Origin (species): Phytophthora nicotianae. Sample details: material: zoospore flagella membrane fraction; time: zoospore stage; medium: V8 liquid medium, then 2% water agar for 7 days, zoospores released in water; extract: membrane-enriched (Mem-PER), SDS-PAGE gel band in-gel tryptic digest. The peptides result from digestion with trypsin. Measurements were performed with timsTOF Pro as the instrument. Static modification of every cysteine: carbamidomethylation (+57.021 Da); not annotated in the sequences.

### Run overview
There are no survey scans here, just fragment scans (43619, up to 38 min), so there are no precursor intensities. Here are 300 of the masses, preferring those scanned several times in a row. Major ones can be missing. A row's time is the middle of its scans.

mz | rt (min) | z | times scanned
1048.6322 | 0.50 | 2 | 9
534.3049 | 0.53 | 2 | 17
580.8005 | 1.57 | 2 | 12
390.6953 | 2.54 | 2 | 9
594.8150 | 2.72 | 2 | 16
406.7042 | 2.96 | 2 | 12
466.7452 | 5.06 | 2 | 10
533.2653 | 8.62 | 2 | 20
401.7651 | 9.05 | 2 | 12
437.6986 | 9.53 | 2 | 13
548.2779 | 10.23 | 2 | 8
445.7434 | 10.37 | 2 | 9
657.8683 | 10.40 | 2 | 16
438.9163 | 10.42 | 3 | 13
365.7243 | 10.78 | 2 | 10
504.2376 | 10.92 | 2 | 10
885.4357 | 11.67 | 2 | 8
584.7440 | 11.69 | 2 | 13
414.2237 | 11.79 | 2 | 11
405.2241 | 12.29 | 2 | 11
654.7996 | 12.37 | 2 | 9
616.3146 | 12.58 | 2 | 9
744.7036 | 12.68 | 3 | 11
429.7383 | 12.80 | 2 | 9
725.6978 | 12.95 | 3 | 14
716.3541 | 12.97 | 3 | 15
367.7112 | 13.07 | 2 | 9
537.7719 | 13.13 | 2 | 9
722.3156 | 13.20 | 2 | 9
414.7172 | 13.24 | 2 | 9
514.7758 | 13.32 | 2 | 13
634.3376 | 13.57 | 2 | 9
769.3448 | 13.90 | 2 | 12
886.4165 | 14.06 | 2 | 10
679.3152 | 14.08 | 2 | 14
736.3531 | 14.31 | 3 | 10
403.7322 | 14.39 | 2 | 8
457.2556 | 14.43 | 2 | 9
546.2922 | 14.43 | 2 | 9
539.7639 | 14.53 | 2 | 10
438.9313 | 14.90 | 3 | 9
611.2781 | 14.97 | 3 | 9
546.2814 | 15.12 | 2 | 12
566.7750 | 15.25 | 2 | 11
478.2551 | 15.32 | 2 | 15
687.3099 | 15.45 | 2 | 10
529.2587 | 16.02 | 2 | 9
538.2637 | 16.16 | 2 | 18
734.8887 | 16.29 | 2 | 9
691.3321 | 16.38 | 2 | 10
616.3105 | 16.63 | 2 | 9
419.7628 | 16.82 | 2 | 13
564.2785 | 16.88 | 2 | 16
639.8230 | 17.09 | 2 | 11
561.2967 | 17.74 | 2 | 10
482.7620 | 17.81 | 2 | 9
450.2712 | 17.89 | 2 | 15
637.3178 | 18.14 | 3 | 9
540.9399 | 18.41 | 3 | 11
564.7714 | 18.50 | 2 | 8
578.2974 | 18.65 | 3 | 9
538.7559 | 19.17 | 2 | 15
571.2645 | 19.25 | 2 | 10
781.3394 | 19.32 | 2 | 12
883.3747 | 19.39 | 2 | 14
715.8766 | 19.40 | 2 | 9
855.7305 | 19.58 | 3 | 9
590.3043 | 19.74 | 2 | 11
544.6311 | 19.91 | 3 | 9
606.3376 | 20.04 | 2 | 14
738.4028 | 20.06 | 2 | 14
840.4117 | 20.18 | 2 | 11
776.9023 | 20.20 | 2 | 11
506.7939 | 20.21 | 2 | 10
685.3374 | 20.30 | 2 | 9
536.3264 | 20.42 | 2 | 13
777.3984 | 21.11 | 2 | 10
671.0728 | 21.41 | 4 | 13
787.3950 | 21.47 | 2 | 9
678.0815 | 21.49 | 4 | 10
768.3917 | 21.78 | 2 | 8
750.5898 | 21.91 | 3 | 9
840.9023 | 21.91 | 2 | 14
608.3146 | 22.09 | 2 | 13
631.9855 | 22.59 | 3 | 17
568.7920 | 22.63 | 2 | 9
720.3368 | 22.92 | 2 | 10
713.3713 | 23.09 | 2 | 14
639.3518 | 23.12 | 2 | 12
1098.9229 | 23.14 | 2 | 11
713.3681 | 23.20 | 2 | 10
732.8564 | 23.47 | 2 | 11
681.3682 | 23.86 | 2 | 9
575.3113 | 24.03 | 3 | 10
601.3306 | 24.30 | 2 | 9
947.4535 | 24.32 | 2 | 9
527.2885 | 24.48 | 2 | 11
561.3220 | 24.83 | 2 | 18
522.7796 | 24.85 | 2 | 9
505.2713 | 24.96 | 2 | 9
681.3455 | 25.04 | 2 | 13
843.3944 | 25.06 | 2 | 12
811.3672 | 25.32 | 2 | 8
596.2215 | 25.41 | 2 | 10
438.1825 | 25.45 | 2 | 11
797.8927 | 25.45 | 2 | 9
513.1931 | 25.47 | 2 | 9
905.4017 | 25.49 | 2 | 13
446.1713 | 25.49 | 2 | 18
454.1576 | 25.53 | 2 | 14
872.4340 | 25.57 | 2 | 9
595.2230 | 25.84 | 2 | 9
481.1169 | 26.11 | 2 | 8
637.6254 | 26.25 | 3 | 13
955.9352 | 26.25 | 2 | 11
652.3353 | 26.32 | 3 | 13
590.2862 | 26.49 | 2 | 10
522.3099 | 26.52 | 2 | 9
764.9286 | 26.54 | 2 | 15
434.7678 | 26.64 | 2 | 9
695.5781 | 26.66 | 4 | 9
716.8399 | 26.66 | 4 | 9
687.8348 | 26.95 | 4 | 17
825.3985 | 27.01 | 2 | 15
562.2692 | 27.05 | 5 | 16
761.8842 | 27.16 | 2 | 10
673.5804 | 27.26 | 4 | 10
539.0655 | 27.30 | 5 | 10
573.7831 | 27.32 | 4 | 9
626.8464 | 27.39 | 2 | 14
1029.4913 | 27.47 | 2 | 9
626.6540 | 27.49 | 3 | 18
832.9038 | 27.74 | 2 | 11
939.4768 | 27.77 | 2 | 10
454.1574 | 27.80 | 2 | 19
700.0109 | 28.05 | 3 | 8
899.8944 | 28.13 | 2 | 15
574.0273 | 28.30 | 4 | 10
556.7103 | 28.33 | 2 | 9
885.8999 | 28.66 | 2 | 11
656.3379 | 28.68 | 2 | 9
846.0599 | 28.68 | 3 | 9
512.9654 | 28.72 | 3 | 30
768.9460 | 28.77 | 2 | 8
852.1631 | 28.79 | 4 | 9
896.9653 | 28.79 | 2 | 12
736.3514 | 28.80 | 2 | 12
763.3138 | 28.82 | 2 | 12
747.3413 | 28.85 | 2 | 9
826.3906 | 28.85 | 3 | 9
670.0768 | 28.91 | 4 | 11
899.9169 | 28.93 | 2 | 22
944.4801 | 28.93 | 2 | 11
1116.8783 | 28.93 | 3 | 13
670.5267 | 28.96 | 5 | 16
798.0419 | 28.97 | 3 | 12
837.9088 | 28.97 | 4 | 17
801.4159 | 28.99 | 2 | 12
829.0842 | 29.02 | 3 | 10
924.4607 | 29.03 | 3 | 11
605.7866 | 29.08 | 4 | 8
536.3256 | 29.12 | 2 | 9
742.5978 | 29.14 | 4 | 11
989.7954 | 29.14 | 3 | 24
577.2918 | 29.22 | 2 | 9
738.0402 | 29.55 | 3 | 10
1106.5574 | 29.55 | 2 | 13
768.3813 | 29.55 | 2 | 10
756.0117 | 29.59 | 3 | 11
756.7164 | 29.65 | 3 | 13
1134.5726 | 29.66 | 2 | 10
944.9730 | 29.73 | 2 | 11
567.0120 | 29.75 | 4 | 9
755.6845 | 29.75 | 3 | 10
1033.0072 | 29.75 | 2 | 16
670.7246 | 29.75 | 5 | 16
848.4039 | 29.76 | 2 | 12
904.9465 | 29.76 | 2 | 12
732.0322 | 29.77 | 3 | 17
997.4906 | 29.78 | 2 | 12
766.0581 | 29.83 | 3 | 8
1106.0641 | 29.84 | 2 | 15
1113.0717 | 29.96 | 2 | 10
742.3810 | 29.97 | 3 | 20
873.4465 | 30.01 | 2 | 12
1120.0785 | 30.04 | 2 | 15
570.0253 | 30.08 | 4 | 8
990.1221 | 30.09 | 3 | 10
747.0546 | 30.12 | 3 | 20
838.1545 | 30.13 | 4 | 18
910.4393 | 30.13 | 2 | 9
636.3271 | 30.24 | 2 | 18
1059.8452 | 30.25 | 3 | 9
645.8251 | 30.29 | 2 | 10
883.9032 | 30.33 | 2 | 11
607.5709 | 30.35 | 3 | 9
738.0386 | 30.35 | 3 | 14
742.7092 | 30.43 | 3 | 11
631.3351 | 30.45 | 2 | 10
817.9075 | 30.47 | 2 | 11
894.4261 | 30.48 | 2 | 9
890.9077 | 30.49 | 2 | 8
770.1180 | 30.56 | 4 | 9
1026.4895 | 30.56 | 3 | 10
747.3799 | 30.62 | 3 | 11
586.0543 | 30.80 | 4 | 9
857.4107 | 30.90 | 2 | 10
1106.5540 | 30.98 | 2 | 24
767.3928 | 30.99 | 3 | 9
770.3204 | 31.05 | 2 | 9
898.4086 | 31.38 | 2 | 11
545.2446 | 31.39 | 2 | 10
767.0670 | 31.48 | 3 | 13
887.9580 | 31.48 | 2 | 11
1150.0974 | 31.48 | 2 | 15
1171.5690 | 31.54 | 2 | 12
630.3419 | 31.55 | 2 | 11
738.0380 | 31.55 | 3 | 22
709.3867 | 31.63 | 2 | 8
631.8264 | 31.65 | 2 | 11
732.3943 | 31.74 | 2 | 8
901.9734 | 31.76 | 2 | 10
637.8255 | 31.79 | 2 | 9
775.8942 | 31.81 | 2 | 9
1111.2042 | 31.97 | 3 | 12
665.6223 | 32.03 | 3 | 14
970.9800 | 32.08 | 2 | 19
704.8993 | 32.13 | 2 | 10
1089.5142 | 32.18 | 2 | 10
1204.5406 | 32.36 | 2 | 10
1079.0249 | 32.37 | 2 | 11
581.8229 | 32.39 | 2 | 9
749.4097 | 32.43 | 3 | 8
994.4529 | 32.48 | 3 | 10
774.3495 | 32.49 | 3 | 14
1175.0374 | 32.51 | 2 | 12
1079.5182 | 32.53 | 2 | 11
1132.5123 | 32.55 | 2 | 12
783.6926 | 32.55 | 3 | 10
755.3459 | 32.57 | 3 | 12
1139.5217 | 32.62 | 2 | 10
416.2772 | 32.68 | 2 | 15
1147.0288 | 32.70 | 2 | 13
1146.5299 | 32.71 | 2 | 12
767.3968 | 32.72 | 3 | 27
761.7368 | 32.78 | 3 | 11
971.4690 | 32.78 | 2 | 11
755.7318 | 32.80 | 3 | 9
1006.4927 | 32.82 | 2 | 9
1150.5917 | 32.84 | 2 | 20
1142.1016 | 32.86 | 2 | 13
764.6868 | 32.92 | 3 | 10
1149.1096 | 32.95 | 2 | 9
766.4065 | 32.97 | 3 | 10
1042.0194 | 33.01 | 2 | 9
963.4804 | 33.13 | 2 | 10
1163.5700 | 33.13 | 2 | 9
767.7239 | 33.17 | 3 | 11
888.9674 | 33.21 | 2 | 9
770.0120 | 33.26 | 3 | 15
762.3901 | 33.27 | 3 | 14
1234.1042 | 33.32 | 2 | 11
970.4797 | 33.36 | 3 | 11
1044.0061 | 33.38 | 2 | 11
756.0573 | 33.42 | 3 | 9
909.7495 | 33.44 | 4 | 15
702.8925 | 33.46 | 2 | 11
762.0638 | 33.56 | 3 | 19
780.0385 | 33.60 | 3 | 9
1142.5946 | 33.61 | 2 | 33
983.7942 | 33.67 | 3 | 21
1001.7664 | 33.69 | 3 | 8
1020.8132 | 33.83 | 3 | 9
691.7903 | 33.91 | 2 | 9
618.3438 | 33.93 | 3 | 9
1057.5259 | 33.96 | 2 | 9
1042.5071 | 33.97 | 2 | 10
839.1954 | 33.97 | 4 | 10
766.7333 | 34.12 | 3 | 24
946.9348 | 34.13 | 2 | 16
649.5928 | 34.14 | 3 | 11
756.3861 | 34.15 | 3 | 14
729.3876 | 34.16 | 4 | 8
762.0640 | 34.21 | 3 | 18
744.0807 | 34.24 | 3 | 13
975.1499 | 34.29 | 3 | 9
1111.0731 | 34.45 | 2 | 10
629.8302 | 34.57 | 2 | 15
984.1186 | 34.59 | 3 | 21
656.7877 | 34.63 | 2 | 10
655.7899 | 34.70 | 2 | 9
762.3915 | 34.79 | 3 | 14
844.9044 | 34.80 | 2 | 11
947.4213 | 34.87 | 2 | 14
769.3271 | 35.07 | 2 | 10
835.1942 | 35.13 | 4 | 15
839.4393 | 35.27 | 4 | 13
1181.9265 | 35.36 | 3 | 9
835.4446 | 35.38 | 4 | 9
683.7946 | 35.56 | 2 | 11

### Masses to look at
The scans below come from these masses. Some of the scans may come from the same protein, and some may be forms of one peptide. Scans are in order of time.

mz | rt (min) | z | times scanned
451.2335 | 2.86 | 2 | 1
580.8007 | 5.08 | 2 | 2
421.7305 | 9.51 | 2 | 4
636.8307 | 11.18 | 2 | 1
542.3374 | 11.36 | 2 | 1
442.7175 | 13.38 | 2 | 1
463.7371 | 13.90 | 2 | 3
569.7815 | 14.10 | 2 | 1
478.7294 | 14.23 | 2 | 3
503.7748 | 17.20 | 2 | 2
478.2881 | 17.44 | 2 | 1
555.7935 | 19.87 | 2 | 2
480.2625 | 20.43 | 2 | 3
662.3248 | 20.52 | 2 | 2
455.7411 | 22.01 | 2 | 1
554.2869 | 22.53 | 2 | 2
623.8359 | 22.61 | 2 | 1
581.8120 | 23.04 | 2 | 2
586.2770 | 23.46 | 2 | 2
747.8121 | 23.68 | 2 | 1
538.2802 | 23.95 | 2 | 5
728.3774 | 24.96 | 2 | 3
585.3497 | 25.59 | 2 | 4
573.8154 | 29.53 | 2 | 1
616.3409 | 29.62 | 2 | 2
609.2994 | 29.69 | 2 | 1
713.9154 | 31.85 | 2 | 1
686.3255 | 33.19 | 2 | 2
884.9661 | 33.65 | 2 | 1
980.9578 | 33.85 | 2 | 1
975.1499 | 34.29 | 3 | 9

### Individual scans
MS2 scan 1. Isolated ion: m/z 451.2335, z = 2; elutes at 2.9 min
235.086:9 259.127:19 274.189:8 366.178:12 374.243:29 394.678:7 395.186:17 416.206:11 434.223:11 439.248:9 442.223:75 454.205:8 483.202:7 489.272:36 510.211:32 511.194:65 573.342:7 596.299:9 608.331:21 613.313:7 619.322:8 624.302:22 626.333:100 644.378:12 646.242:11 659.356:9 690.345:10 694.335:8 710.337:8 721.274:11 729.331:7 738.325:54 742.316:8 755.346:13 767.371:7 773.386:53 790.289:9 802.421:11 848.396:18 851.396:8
Assignment: QFHDLNK
Estimated confidence: 98%
Next best: none in contention
Source protein: V-type proton ATPase subunit C (AM587_10008001, W2KDU1)
Fragment annotation:
- 366.178: int. HDL
- 374.243: y(3)
- 395.186: b(3)-H2O
- 442.223: precursor-H2O²⁺
- 489.272: y(4)
- 510.211: b(4)-H2O
- 511.194: b(4)-NH3
- 608.331: y(5)-H2O
- 626.333: y(5)
- 738.325: b(6)-NH3
- 755.346: b(6)
- 773.386: y(6)

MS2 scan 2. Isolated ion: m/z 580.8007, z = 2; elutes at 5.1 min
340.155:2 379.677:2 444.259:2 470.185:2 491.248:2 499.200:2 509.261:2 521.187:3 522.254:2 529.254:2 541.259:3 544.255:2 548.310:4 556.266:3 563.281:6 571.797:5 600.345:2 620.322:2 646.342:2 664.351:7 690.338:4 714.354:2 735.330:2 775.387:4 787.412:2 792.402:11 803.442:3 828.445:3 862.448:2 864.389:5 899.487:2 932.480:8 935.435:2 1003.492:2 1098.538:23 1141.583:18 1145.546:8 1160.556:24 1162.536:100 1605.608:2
Assignment: QVEIAQSEGAK at M+1
Estimated confidence: 55%
Next best: none in contention
Source protein: Argininosuccinate synthase (AM588_10002006, A0A0W8CZD1), if the peptide is right
Fragment annotation:
- 340.155: b(3)-NH3
- 491.248: y(5)
- 571.797: precursor-NH3²⁺
- 690.338: y(7)
- 932.480: y(9)

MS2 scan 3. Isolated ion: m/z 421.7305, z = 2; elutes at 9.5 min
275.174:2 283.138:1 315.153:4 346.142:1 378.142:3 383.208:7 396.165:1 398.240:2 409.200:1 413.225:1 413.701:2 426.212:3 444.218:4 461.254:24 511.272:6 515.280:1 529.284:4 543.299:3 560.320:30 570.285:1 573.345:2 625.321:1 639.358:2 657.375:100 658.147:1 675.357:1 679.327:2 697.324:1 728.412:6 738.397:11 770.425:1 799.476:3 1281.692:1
Assignment: NAPVWQK
Estimated confidence: 99%
Next best: none in contention
Source protein: ADP/ATP translocase (AM587_10010352, W2IDF1)
Fragment annotation:
- 275.174: y(2)
- 283.138: b(3)
- 383.208: int. PVW
- 444.218: y(3)-NH3
- 461.254: y(3)
- 511.272: int. PVWQ
- 543.299: y(4)-NH3
- 560.320: y(4)
- 657.375: y(5)
- 679.327: b(6)-NH3
- 728.412: y(6)

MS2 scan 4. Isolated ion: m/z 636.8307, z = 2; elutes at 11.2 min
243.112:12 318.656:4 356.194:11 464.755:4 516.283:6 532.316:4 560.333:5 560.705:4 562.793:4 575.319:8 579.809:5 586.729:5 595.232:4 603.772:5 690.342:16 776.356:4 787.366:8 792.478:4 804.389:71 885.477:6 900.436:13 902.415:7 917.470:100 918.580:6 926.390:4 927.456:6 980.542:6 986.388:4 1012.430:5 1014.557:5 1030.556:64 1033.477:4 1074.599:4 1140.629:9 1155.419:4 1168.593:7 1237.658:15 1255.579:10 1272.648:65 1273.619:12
Assignment: NQILNDGGSVQK
Estimated confidence: 99%
Next best: none in contention
Source protein: Ribonucleoside-diphosphate reductase (AM587_10005292, A0A0W8CR00)
Fragment annotation:
- 243.112: b(2)
- 356.194: b(3)
- 575.319: y(6)
- 579.809: y(11)²⁺
- 690.342: y(7)
- 787.366: y(8)-NH3
- 804.389: y(8)
- 900.436: y(9)-NH3
- 917.470: y(9)
- 1030.556: y(10)

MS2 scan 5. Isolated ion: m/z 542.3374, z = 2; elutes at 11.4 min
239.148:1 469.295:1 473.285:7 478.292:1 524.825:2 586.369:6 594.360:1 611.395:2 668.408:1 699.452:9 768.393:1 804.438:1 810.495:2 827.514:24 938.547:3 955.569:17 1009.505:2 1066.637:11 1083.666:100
Assignment: KQQLIGLQR
Estimated confidence: 99%
Next best: none in contention
Source protein: V-type proton ATPase subunit C (AM587_10008001, W2KDU1)
Fragment annotation:
- 239.148: b(2)-H2O
- 473.285: y(4)
- 478.292: y(8)²⁺
- 586.369: y(5)
- 594.360: b(5)-NH3
- 611.395: b(5)
- 668.408: b(6)
- 699.452: y(6)
- 810.495: y(7)-NH3
- 827.514: y(7)
- 938.547: y(8)-NH3
- 955.569: y(8)
- 1083.666: precursor

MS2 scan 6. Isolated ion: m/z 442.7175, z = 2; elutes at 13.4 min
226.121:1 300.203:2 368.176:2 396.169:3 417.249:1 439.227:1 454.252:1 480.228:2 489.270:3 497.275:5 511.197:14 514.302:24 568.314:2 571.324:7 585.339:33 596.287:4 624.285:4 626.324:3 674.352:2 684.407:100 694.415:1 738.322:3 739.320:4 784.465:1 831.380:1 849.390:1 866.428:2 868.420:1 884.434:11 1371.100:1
Compared with scan 1, this peptide measures about 17.03 Da lighter. The peaks in common include that scan's y(4) and y(5). Moved by the same mass: scan 1's b(6) to 738.322.
Assignment: [-17.0265]-QFHDLNK
Estimated confidence: 90%
Next best: none in contention
Source protein: V-type proton ATPase subunit C (AM587_10008001, W2KDU1)
Fragment annotation:
- 368.176: a(3)
- 396.169: b(3)
- 489.270: y(4)
- 511.197: b(4)
- 596.287: a(5)
- 624.285: b(5)
- 626.324: y(5)
- 738.322: b(6)
- 884.434: precursor
Likely co-fragmented peptide: TVVAPIER (2+), giving y(3) 417.249, y(4) 514.302, y(5) 585.339, y(6) 684.407

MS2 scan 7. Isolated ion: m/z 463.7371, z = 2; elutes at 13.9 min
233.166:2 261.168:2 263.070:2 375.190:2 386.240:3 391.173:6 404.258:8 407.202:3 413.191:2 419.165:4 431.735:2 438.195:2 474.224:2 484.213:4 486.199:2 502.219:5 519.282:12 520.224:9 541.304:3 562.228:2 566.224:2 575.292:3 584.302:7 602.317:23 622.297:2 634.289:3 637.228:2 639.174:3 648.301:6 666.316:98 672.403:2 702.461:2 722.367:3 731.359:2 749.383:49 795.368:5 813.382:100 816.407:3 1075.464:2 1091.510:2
Assignment: LFM[+15.9949]DGVTK
Estimated confidence: 99%
Next best: none in contention
Source protein: ADP/ATP translocase (AM587_10010352, W2IDF1)
Fragment annotation:
- 233.166: a(2)
- 263.070: int. M[+15.9949]D
- 386.240: y(4)-H2O
- 404.258: y(4)
- 407.202: y(7)²⁺
- 419.165: int. M[+15.9949]DGV
- 519.282: y(5)
- 562.228: b(5)-H2O
- 602.317: y(6)-CH4SO
- 648.301: y(6)-H2O
- 666.316: y(6)
- 795.368: y(7)-H2O
- 813.382: y(7)

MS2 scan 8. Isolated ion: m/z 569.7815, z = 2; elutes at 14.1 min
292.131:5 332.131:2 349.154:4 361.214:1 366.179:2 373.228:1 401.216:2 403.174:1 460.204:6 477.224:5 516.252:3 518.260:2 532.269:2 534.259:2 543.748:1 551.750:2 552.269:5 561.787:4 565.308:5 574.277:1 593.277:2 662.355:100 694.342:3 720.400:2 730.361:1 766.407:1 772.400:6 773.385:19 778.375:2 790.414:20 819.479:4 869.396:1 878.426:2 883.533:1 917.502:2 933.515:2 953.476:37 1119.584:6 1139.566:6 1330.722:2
Assignment: GQYQPGFVDK
Estimated confidence: 99%
Next best: none in contention
Source protein: V-type proton ATPase subunit C (AM587_10008001, W2KDU1)
Fragment annotation:
- 292.131: int. QY
- 332.131: b(3)-NH3
- 349.154: b(3)
- 361.214: y(3)
- 516.252: int. PGFVD
- 532.269: y(9)-H2O²⁺
- 565.308: y(5)
- 574.277: b(5)
- 662.355: y(6)
- 772.400: y(7)-H2O
- 773.385: y(7)-NH3
- 790.414: y(7)
- 953.476: y(8)

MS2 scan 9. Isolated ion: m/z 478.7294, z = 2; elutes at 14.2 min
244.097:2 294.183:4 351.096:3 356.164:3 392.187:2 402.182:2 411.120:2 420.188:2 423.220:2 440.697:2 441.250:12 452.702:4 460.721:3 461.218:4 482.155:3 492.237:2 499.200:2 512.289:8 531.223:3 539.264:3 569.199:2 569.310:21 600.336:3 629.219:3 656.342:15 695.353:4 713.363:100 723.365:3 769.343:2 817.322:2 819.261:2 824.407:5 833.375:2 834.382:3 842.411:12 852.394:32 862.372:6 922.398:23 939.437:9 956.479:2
Assignment: NEGSGAFFK
Estimated confidence: 99%
Next best: none in contention
Source protein: ADP/ATP translocase (AM587_10010352, W2IDF1)
Fragment annotation:
- 244.097: b(2)
- 294.183: y(2)
- 441.250: y(3)
- 512.289: y(4)
- 569.310: y(5)
- 656.342: y(6)
- 695.353: y(7)-H2O
- 713.363: y(7)
- 824.407: y(8)-H2O
- 842.411: y(8)

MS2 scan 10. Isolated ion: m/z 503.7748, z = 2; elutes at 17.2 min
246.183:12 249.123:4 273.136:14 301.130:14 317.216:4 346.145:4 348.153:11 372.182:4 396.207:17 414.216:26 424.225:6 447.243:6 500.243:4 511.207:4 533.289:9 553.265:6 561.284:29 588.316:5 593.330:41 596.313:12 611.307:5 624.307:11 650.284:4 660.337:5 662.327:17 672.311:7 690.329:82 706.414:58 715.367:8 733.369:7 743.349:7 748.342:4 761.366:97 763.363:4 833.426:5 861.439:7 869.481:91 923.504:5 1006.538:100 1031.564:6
Assignment: HYIFEAVK
Estimated confidence: 99%
Next best: none in contention
Source protein: Argininosuccinate synthase (AM588_10002006, A0A0W8CZD1)
Fragment annotation:
- 246.183: y(2)
- 273.136: a(2)
- 301.130: b(2)
- 317.216: y(3)
- 372.182: b(6)-H2O²⁺
- 396.207: b(3)-H2O
- 414.216: b(3)
- 424.225: int. YIF
- 533.289: a(4)
- 553.265: int. YIFE
- 561.284: b(4)
- 593.330: y(5)
- 672.311: b(5)-H2O
- 690.329: b(5)
- 706.414: y(6)
- 733.369: a(6)
- 743.349: b(6)-H2O
- 761.366: b(6)
- 869.481: y(7)
- 1006.538: precursor

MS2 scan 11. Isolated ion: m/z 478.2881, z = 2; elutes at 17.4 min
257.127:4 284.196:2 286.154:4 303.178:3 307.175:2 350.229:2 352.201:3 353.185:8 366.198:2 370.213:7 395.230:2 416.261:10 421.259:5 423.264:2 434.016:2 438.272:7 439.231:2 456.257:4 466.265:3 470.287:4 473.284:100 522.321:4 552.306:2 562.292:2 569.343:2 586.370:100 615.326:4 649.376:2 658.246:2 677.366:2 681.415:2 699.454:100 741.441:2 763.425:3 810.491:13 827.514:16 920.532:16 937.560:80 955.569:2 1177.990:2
Relative to scan 5, the neutral mass is about 128.10 Da lighter. The peaks in common include that scan's y(4), y(5), y(6) and y(7).
Assignment: QQLIGLQR
Estimated confidence: 99%
Next best: none in contention
Source protein: V-type proton ATPase subunit C (AM587_10008001, W2KDU1)
Fragment annotation:
- 257.127: b(2)
- 284.196: int. LIG
- 286.154: y(2)-NH3
- 303.178: y(2)
- 350.229: y(6)²⁺
- 352.201: b(3)-H2O
- 353.185: b(3)-NH3
- 370.213: b(3)
- 416.261: y(3)
- 456.257: y(4)-NH3
- 466.265: b(4)-NH3
- 473.284: y(4)
- 569.343: y(5)-NH3
- 586.370: y(5)
- 699.454: y(6)
- 810.491: y(7)-NH3
- 827.514: y(7)
- 955.569: precursor

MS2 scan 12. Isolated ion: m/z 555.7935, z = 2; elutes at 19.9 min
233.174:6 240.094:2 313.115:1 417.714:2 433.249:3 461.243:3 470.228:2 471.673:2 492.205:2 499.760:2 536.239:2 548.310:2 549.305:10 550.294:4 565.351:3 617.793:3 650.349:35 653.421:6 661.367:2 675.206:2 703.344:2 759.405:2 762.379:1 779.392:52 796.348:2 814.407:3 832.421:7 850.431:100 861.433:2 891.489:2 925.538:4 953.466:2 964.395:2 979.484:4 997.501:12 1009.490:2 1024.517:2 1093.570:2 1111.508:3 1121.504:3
Assignment: LFAETSLSSR
Estimated confidence: 99%
Next best: none in contention
Source protein: Translation initiation factor eIF2B subunit alpha (L916_19893, W2HYX2)
Fragment annotation:
- 433.249: a(4)
- 461.243: b(4)
- 549.305: y(5)
- 650.349: y(6)
- 779.392: y(7)
- 832.421: y(8)-H2O
- 850.431: y(8)
- 979.484: y(9)-H2O
- 997.501: y(9)

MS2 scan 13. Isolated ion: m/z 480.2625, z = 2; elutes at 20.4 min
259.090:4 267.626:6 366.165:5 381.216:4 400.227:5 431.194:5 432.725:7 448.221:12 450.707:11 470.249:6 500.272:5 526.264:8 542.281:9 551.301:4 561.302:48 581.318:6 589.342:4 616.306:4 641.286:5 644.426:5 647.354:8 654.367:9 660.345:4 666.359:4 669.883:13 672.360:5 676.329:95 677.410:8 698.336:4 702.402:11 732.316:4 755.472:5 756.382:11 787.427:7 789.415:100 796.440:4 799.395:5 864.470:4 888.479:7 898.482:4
Assignment: AVLDLSADR
Estimated confidence: 99%
Next best: none in contention
Source protein: Ribonucleoside-diphosphate reductase (AM587_10005292, A0A0W8CR00)
Fragment annotation:
- 381.216: b(4)-H2O
- 431.194: y(4)-NH3
- 448.221: y(4)
- 561.302: y(5)
- 676.329: y(6)
- 789.415: y(7)
- 888.479: y(8)

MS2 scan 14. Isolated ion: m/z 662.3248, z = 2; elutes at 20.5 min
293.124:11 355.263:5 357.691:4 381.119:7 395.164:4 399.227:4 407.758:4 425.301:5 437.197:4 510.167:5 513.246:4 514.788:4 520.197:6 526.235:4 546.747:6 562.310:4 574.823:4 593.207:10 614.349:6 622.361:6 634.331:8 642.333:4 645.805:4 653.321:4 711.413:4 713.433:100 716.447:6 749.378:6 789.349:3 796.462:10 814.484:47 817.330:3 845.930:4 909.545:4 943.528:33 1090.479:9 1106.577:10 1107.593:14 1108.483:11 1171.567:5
Assignment: GCYETPGGTILR
Estimated confidence: 90%
Next best: none in contention
Source protein: Argininosuccinate synthase (AM588_10002006, A0A0W8CZD1)
Fragment annotation:
- 381.119: b(3)
- 399.227: y(8)-NH3²⁺
- 510.167: b(4)
- 593.207: b(5)-H2O
- 653.321: precursor-H2O²⁺
- 713.433: y(7)
- 796.462: y(8)-H2O
- 814.484: y(8)
- 943.528: y(9)
- 1106.577: y(10)

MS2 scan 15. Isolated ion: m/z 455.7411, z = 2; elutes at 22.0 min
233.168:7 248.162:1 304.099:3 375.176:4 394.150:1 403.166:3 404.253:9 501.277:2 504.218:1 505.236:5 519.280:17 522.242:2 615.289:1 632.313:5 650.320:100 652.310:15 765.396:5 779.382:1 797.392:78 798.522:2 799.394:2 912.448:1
Compared with scan 7, the neutral mass is about 15.99 Da lighter. Shared peaks include that scan's y(4) and y(5). Moved by the same mass: scan 7's y(6) to 650.320, y(7) to 797.392.
Assignment: LFMDGVTK
Estimated confidence: 99%
Next best: none in contention
Source protein: ADP/ATP translocase (AM587_10010352, W2IDF1)
Fragment annotation:
- 233.168: a(2)
- 248.162: y(2)
- 304.099: int. MDG
- 403.166: int. MDGV
- 404.253: y(4)
- 519.280: y(5)
- 632.313: y(6)-H2O
- 650.320: y(6)
- 779.382: y(7)-H2O
- 797.392: y(7)

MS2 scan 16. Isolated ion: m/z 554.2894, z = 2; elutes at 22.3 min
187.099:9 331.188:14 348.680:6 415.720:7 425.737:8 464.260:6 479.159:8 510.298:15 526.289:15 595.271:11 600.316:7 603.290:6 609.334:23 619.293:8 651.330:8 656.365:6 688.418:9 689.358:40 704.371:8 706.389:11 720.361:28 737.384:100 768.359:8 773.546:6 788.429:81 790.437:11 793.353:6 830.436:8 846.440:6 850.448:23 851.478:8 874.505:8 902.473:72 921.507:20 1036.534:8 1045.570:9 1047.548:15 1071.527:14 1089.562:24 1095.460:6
Assignment: ADAIQFTVDK
Estimated confidence: 99%
Next best: none in contention
Source protein: Ribonucleoside-diphosphate reductase (AM587_10005292, A0A0W8CR00)
Fragment annotation:
- 425.737: y(7)²⁺
- 609.334: y(5)
- 720.361: y(6)-NH3
- 737.384: y(6)
- 846.440: b(8)
- 921.507: y(8)
- 1036.534: y(9)

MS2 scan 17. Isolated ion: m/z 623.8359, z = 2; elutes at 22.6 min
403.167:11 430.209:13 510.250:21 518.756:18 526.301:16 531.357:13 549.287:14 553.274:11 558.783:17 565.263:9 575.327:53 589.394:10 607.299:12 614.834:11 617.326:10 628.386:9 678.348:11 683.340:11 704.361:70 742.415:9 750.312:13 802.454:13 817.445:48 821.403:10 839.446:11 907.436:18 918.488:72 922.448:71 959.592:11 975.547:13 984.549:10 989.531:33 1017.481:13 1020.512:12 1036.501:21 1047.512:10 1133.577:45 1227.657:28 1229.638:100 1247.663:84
Assignment: LGSATLEIDATR
Estimated confidence: 90%
Next best: none in contention
Source protein: Uncharacterized protein (L917_07008, W2LCP9)
Fragment annotation:
- 558.783: y(11)-NH3²⁺
- 614.834: precursor-H2O²⁺
- 704.361: y(6)
- 817.445: y(7)
- 918.488: y(8)
- 989.531: y(9)
- 1133.577: y(11)

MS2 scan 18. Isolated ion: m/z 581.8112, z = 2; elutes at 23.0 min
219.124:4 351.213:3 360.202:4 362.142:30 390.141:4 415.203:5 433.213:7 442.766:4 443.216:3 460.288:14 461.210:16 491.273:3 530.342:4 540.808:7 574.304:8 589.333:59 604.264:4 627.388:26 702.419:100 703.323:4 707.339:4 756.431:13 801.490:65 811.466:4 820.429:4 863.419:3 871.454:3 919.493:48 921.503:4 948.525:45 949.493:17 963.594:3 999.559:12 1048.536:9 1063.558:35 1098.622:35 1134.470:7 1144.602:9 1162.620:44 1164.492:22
Assignment: VDM[+15.9949]VIESVVR
Estimated confidence: 99%
Next best: none in contention
Source protein: V-type proton ATPase subunit C (AM587_10008001, W2KDU1)
Fragment annotation:
- 362.142: b(3)
- 433.213: a(4)
- 460.288: y(4)
- 461.210: b(4)
- 574.304: b(5)
- 589.333: y(5)
- 702.419: y(6)
- 801.490: y(7)
- 948.525: y(8)
- 999.559: y(9)-CH4SO
- 1063.558: y(9)
- 1162.620: precursor
Likely co-fragmented peptide: LEYEPNLGVK (2+), giving y(6) 627.388, y(7) 756.431, y(8) 919.493, y(9) 1048.536

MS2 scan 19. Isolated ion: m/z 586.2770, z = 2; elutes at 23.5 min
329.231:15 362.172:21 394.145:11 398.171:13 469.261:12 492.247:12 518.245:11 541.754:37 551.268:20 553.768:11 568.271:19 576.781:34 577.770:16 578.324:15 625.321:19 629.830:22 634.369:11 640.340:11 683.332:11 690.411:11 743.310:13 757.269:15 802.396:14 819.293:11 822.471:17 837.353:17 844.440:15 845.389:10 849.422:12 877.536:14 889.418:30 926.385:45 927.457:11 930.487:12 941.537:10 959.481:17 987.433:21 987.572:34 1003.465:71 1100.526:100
Assignment: no peptide assigned

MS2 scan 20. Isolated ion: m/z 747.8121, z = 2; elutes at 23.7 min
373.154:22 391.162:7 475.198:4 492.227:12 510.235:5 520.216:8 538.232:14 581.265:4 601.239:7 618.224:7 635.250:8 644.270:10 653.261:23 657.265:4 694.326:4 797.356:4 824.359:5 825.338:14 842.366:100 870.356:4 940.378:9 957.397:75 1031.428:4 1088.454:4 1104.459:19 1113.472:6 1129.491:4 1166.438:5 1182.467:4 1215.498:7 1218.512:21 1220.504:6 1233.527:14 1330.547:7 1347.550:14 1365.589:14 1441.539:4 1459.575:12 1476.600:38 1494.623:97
Assignment: EFNFDPTSHASNE
Estimated confidence: 99%
Next best: none in contention
Source protein: V-type proton ATPase subunit C (AM587_10008001, W2KDU1)
Fragment annotation:
- 373.154: y(7)²⁺
- 391.162: b(3)
- 510.235: a(4)
- 520.216: b(4)-H2O
- 538.232: b(4)
- 601.239: y(11)-NH3²⁺
- 635.250: b(5)-H2O
- 644.270: y(6)
- 653.261: b(5)
- 824.359: y(8)-H2O
- 825.338: y(8)-NH3
- 842.366: y(8)
- 940.378: y(9)-NH3
- 957.397: y(9)
- 1104.459: y(10)
- 1215.498: b(11)-H2O
- 1218.512: y(11)
- 1233.527: b(11)
- 1330.547: b(12)-NH3
- 1347.550: b(12)
- 1365.589: y(12)
- 1494.623: precursor

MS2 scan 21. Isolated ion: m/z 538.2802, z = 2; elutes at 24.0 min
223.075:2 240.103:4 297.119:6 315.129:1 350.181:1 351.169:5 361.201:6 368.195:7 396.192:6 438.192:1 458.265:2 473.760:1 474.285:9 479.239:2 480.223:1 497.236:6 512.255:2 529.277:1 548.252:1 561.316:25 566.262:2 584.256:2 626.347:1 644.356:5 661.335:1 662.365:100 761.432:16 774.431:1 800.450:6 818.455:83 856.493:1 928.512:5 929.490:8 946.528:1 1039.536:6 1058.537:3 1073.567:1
Assignment: EQGVTSLWR
Estimated confidence: 99%
Next best: none in contention
Source protein: ADP/ATP translocase (AM587_10010352, W2IDF1)
Fragment annotation:
- 297.119: b(3)-H2O
- 315.129: b(3)
- 361.201: y(2)
- 396.192: b(4)-H2O
- 473.760: y(8)²⁺
- 474.285: y(3)
- 497.236: b(5)-H2O
- 529.277: precursor-H2O²⁺
- 561.316: y(4)
- 644.356: y(5)-H2O
- 662.365: y(5)
- 761.432: y(6)
- 800.450: y(7)-H2O
- 818.455: y(7)
- 928.512: y(8)-H2O
- 929.490: y(8)-NH3

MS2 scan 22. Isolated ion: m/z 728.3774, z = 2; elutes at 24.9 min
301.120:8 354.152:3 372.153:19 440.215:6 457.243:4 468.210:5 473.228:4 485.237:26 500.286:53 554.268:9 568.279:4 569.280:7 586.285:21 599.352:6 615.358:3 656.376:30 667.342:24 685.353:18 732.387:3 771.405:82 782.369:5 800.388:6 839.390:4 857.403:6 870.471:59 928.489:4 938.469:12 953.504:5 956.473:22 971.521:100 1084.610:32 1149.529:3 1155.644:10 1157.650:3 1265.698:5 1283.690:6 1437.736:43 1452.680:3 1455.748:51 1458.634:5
Assignment: GDQALTVDGVPVER
Estimated confidence: 99%
Next best: none in contention
Source protein: V-type proton ATPase subunit C (AM587_10008001, W2KDU1)
Fragment annotation:
- 301.120: b(3)
- 372.153: b(4)
- 457.243: a(5)
- 468.210: b(5)-NH3
- 485.237: b(5)
- 500.286: y(4)
- 568.279: b(6)-H2O
- 586.285: b(6)
- 599.352: y(5)
- 656.376: y(6)
- 667.342: b(7)-H2O
- 685.353: b(7)
- 771.405: y(7)
- 782.369: b(8)-H2O
- 800.388: b(8)
- 839.390: b(9)-H2O
- 857.403: b(9)
- 870.471: y(8)
- 938.469: b(10)-H2O
- 953.504: y(9)-H2O
- 956.473: b(10)
- 971.521: y(9)
- 1084.610: y(10)
- 1155.644: y(11)
- 1265.698: y(12)-H2O
- 1283.690: y(12)
- 1455.748: precursor

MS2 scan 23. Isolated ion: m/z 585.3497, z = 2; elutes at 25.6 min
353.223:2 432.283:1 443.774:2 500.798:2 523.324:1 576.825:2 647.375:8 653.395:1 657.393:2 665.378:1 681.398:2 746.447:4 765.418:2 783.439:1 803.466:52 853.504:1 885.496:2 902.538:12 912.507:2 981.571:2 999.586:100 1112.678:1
Assignment: GIPVGVTNLTAK
Estimated confidence: 99%
Next best: none in contention
Source protein: Argininosuccinate synthase (AM588_10002006, A0A0W8CZD1)
Fragment annotation:
- 353.223: int. PVGV
- 432.283: y(4)
- 523.324: b(6)
- 647.375: y(6)
- 746.447: y(7)
- 803.466: y(8)
- 885.496: y(9)-NH3
- 902.538: y(9)
- 981.571: y(10)-H2O
- 999.586: y(10)
- 1112.678: y(11)

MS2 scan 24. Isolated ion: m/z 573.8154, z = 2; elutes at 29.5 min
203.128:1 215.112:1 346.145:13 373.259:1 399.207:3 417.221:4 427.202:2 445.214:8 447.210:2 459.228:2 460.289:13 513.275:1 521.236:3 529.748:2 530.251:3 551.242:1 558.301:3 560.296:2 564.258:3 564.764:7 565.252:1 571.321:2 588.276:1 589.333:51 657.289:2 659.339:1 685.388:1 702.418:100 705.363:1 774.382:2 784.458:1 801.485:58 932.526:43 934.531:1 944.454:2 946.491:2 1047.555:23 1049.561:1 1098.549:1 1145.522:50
Compared with scan 18, this peptide measures about 15.99 Da lighter. Shared peaks include scan 18's y(4), y(5), y(6) and y(7). Shifted by that mass: scan 18's b(3) to 346.145, b(4) to 445.214, b(5) to 558.301, y(8) to 932.526, y(9) to 1047.555.
Assignment: VDMVIESVVR
Estimated confidence: 99%
Next best: none in contention
Source protein: V-type proton ATPase subunit C (AM587_10008001, W2KDU1)
Fragment annotation:
- 346.145: b(3)
- 373.259: y(3)
- 417.221: a(4)
- 427.202: b(4)-H2O
- 445.214: b(4)
- 459.228: int. DMVI
- 460.289: y(4)
- 558.301: b(5)
- 571.321: y(5)-H2O
- 589.333: y(5)
- 685.388: y(6)-NH3
- 702.418: y(6)
- 774.382: b(7)
- 784.458: y(7)-NH3
- 801.485: y(7)
- 932.526: y(8)
- 1047.555: y(9)

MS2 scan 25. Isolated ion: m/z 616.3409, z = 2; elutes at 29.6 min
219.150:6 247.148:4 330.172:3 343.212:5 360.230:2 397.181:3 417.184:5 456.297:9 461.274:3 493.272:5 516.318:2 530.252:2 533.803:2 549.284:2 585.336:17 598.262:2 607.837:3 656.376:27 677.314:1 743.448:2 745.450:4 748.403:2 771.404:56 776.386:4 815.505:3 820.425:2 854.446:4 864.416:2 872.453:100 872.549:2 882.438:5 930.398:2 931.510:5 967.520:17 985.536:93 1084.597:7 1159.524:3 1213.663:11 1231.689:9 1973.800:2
Assignment: FVLTDAELPAR
Estimated confidence: 99%
Next best: none in contention
Source protein: Uncharacterized protein (L917_07008, W2LCP9)
Fragment annotation:
- 219.150: a(2)
- 247.148: b(2)
- 343.212: y(3)
- 360.230: b(3)
- 456.297: y(4)
- 461.274: b(4)
- 493.272: y(9)²⁺
- 533.803: y(10)-H2O²⁺
- 585.336: y(5)
- 656.376: y(6)
- 771.404: y(7)
- 776.386: b(7)
- 854.446: y(8)-H2O
- 872.453: y(8)
- 967.520: y(9)-H2O
- 985.536: y(9)
- 1084.597: y(10)

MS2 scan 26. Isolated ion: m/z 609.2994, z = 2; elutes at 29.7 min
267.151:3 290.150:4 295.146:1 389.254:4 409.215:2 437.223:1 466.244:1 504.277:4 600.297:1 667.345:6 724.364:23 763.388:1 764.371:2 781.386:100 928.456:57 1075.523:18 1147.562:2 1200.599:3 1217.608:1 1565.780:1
Assignment: AAFFGGYDTLR
Estimated confidence: 99%
Next best: none in contention
Source protein: ADP/ATP translocase (AM587_10010352, W2IDF1)
Fragment annotation:
- 267.151: int. FF-CO
- 290.150: b(3)
- 295.146: int. FF
- 389.254: y(3)
- 437.223: b(4)
- 504.277: y(4)
- 600.297: precursor-H2O²⁺
- 667.345: y(5)
- 724.364: y(6)
- 764.371: y(7)-NH3
- 781.386: y(7)
- 928.456: y(8)
- 1075.523: y(9)

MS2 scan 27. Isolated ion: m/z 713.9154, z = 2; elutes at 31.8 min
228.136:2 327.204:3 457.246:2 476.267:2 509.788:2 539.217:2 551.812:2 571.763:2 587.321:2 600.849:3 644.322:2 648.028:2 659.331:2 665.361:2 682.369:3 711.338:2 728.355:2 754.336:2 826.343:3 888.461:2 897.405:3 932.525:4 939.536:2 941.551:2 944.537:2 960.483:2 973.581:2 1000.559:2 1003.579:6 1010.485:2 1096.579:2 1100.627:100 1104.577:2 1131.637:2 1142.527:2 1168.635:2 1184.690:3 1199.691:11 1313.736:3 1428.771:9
Assignment: INVPASTEELILK
Estimated confidence: 90%
Next best: none in contention
Source protein: Uncharacterized protein (L917_07008, W2LCP9)
Fragment annotation:
- 228.136: b(2)
- 327.204: b(3)
- 665.361: b(7)-H2O
- 932.525: y(8)
- 1003.579: y(9)
- 1100.627: y(10)
- 1199.691: y(11)
- 1313.736: y(12)

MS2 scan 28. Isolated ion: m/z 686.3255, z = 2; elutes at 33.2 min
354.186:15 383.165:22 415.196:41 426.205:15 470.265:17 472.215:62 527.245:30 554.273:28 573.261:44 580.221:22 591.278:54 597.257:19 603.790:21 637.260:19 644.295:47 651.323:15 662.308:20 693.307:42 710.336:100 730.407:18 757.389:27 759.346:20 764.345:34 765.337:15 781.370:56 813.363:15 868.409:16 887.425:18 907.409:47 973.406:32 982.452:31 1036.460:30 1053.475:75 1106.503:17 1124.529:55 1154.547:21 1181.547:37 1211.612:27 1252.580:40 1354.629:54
Assignment: FFMGNLASGGAAGAT
Estimated confidence: 99%
Next best: none in contention
Source protein: ADP/ATP translocase (AM587_10010352, W2IDF1)
Fragment annotation:
- 573.261: y(8)-H2O
- 580.221: b(5)-NH3
- 591.278: y(8)
- 597.257: b(5)
- 644.295: y(9)-H2O
- 662.308: y(9)
- 693.307: b(6)-NH3
- 710.336: b(6)
- 757.389: y(10)-H2O
- 764.345: b(7)-NH3
- 781.370: b(7)
- 868.409: b(8)
- 907.409: b(9)-H2O
- 982.452: b(10)
- 1036.460: b(11)-NH3
- 1053.475: b(11)
- 1106.503: b(12)-H2O
- 1124.529: b(12)
- 1181.547: b(13)
- 1252.580: b(14)

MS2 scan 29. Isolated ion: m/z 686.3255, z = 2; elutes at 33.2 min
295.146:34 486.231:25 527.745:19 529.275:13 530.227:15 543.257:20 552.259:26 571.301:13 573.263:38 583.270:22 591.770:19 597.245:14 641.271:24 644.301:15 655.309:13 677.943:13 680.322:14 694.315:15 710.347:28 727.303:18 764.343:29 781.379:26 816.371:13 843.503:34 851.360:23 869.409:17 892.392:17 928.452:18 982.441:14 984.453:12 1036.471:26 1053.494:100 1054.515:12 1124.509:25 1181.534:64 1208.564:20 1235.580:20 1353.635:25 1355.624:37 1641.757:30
Same precursor as scan 28 and at about the same time. The peaks in common include scan 28's b(5), b(6), b(7), b(10), b(11), b(12) and b(13).
Assignment: FFMGNLASGGAAGAT
Estimated confidence: 99%
Next best: none in contention
Source protein: ADP/ATP translocase (AM587_10010352, W2IDF1)
Fragment annotation:
- 295.146: b(2)
- 486.231: y(7)-H2O
- 573.263: y(8)-H2O
- 597.245: b(5)
- 644.301: y(9)-H2O
- 710.347: b(6)
- 764.343: b(7)-NH3
- 781.379: b(7)
- 851.360: b(8)-NH3
- 928.452: y(12)-H2O
- 982.441: b(10)
- 1036.471: b(11)-NH3
- 1053.494: b(11)
- 1124.509: b(12)
- 1181.534: b(13)

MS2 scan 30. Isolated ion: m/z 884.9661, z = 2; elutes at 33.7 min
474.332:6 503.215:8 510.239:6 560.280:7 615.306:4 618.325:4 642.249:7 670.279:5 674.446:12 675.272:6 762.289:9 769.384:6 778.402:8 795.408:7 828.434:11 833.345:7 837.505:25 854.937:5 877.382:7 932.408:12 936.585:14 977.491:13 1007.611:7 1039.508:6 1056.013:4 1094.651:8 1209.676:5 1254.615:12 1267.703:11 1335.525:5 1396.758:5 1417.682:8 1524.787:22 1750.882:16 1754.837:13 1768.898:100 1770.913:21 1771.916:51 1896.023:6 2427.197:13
Assignment: LMEEGDSAVYTVTLLK
Estimated confidence: 99%
Next best: none in contention
Source protein: V-type proton ATPase subunit C (AM587_10008001, W2KDU1)
Fragment annotation:
- 474.332: y(4)
- 503.215: b(4)
- 674.446: y(6)
- 675.272: b(6)
- 762.289: b(7)
- 833.345: b(8)
- 837.505: y(7)
- 932.408: b(9)
- 936.585: y(8)
- 1007.611: y(9)
- 1094.651: y(10)
- 1209.676: y(11)
- 1524.787: y(14)

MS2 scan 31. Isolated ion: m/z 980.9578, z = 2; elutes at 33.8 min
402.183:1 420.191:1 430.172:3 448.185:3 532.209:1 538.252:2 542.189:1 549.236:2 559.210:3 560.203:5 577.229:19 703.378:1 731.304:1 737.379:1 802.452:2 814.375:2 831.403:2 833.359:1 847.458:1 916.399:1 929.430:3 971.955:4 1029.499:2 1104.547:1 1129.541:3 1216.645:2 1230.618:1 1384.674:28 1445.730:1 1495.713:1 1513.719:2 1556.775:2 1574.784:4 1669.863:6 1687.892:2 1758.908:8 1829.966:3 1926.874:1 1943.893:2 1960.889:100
Assignment: EGNFEPGTTVDYIEDFK
Estimated confidence: 90%
Next best: none in contention
Source protein: V-type proton ATPase subunit C (AM587_10008001, W2KDU1)
Fragment annotation:
- 420.191: a(4)
- 430.172: b(4)-H2O
- 448.185: b(4)
- 538.252: y(4)
- 549.236: a(5)
- 560.203: b(5)-NH3
- 577.229: b(5)
- 731.304: b(7)
- 929.430: y(7)
- 1129.541: y(9)
- 1384.674: y(12)
- 1495.713: y(13)-H2O
- 1513.719: y(13)
- 1960.889: precursor

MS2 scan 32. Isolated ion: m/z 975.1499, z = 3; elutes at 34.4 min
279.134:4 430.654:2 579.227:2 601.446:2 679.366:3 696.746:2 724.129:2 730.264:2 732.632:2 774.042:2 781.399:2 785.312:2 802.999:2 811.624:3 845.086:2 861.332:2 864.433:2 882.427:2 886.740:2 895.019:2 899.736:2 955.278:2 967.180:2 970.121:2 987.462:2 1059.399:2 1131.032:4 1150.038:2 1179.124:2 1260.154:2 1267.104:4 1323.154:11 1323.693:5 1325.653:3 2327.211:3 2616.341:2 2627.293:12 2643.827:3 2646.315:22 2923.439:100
Assignment: no reliable match

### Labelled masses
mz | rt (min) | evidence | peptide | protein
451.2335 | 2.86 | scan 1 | QFHDLNK | V-type proton ATPase subunit C (W2KDU1)
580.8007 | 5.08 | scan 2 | QVEIAQSEGAK at M+1 (uncertain) | Argininosuccinate synthase (A0A0W8CZD1), if the peptide is right
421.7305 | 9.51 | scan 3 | NAPVWQK | ADP/ATP translocase (W2IDF1)
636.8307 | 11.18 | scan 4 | NQILNDGGSVQK | Ribonucleoside-diphosphate reductase (A0A0W8CR00)
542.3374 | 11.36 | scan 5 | KQQLIGLQR | V-type proton ATPase subunit C (W2KDU1)
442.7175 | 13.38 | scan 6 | [-17.0265]-QFHDLNK | V-type proton ATPase subunit C (W2KDU1)
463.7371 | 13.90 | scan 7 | LFM[+15.9949]DGVTK | ADP/ATP translocase (W2IDF1)
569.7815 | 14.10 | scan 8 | GQYQPGFVDK | V-type proton ATPase subunit C (W2KDU1)
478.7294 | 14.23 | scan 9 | NEGSGAFFK | ADP/ATP translocase (W2IDF1)
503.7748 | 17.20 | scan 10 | HYIFEAVK | Argininosuccinate synthase (A0A0W8CZD1)
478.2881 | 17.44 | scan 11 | QQLIGLQR | V-type proton ATPase subunit C (W2KDU1)
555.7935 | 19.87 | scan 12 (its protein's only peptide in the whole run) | LFAETSLSSR | Translation initiation factor eIF2B subunit alpha (W2HYX2) (rests on one peptide)
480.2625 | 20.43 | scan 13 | AVLDLSADR | Ribonucleoside-diphosphate reductase (A0A0W8CR00)
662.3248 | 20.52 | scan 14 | GCYETPGGTILR | Argininosuccinate synthase (A0A0W8CZD1)
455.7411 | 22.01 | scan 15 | LFMDGVTK | ADP/ATP translocase (W2IDF1)
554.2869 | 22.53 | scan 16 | ADAIQFTVDK | Ribonucleoside-diphosphate reductase (A0A0W8CR00)
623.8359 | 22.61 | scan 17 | LGSATLEIDATR | Uncharacterized protein (W2LCP9)
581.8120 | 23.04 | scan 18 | VDM[+15.9949]VIESVVR | V-type proton ATPase subunit C (W2KDU1)
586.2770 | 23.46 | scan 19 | unassigned | -
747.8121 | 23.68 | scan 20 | EFNFDPTSHASNE | V-type proton ATPase subunit C (W2KDU1)
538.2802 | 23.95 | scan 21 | EQGVTSLWR | ADP/ATP translocase (W2IDF1)
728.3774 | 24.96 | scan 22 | GDQALTVDGVPVER | V-type proton ATPase subunit C (W2KDU1)
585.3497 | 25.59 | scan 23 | GIPVGVTNLTAK | Argininosuccinate synthase (A0A0W8CZD1)
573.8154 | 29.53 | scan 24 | VDMVIESVVR | V-type proton ATPase subunit C (W2KDU1)
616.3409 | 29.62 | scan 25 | FVLTDAELPAR | Uncharacterized protein (W2LCP9)
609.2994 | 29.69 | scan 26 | AAFFGGYDTLR | ADP/ATP translocase (W2IDF1)
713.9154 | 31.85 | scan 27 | INVPASTEELILK | Uncharacterized protein (W2LCP9)
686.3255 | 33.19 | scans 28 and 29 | FFMGNLASGGAAGAT | ADP/ATP translocase (W2IDF1)
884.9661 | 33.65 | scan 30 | LMEEGDSAVYTVTLLK | V-type proton ATPase subunit C (W2KDU1)
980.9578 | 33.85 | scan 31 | EGNFEPGTTVDYIEDFK | V-type proton ATPase subunit C (W2KDU1)
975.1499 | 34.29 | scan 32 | unassigned | -

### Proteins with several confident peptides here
- Scans 1, 5, 6, 8, 11, 18, 20, 22, 24, 30 and 31: 9 peptides of V-type proton ATPase subunit C (AM587_10008001, W2KDU1). These scans cover residues 64-73, 78-98, 145-153, 235-277 and 289-301 of its 415 residues.
- Scans 3, 7, 9, 15, 21, 26, 28 and 29: 6 peptides of ADP/ATP translocase (AM587_10010352, W2IDF1). These scans cover residues 78-86, 112-119, 125-139, 201-211, 220-226 and 275-283 of its 310 residues.
- Scans 4, 13 and 16: 3 peptides of Ribonucleoside-diphosphate reductase (AM587_10005292, A0A0W8CR00). These scans cover residues 657-668, 690-698 and 745-754 of its 792 residues.
- Scans 10, 14 and 23: 3 peptides of Argininosuccinate synthase (AM588_10002006, A0A0W8CZD1). These scans cover residues 76-83, 235-246 and 286-297 of its 565 residues. Scan 2 may belong here too.
- Scans 17, 25 and 27: 3 peptides of Uncharacterized protein (L917_07008, W2LCP9). These scans cover residues 1142-1152 and 2791-2815 of its 2873 residues.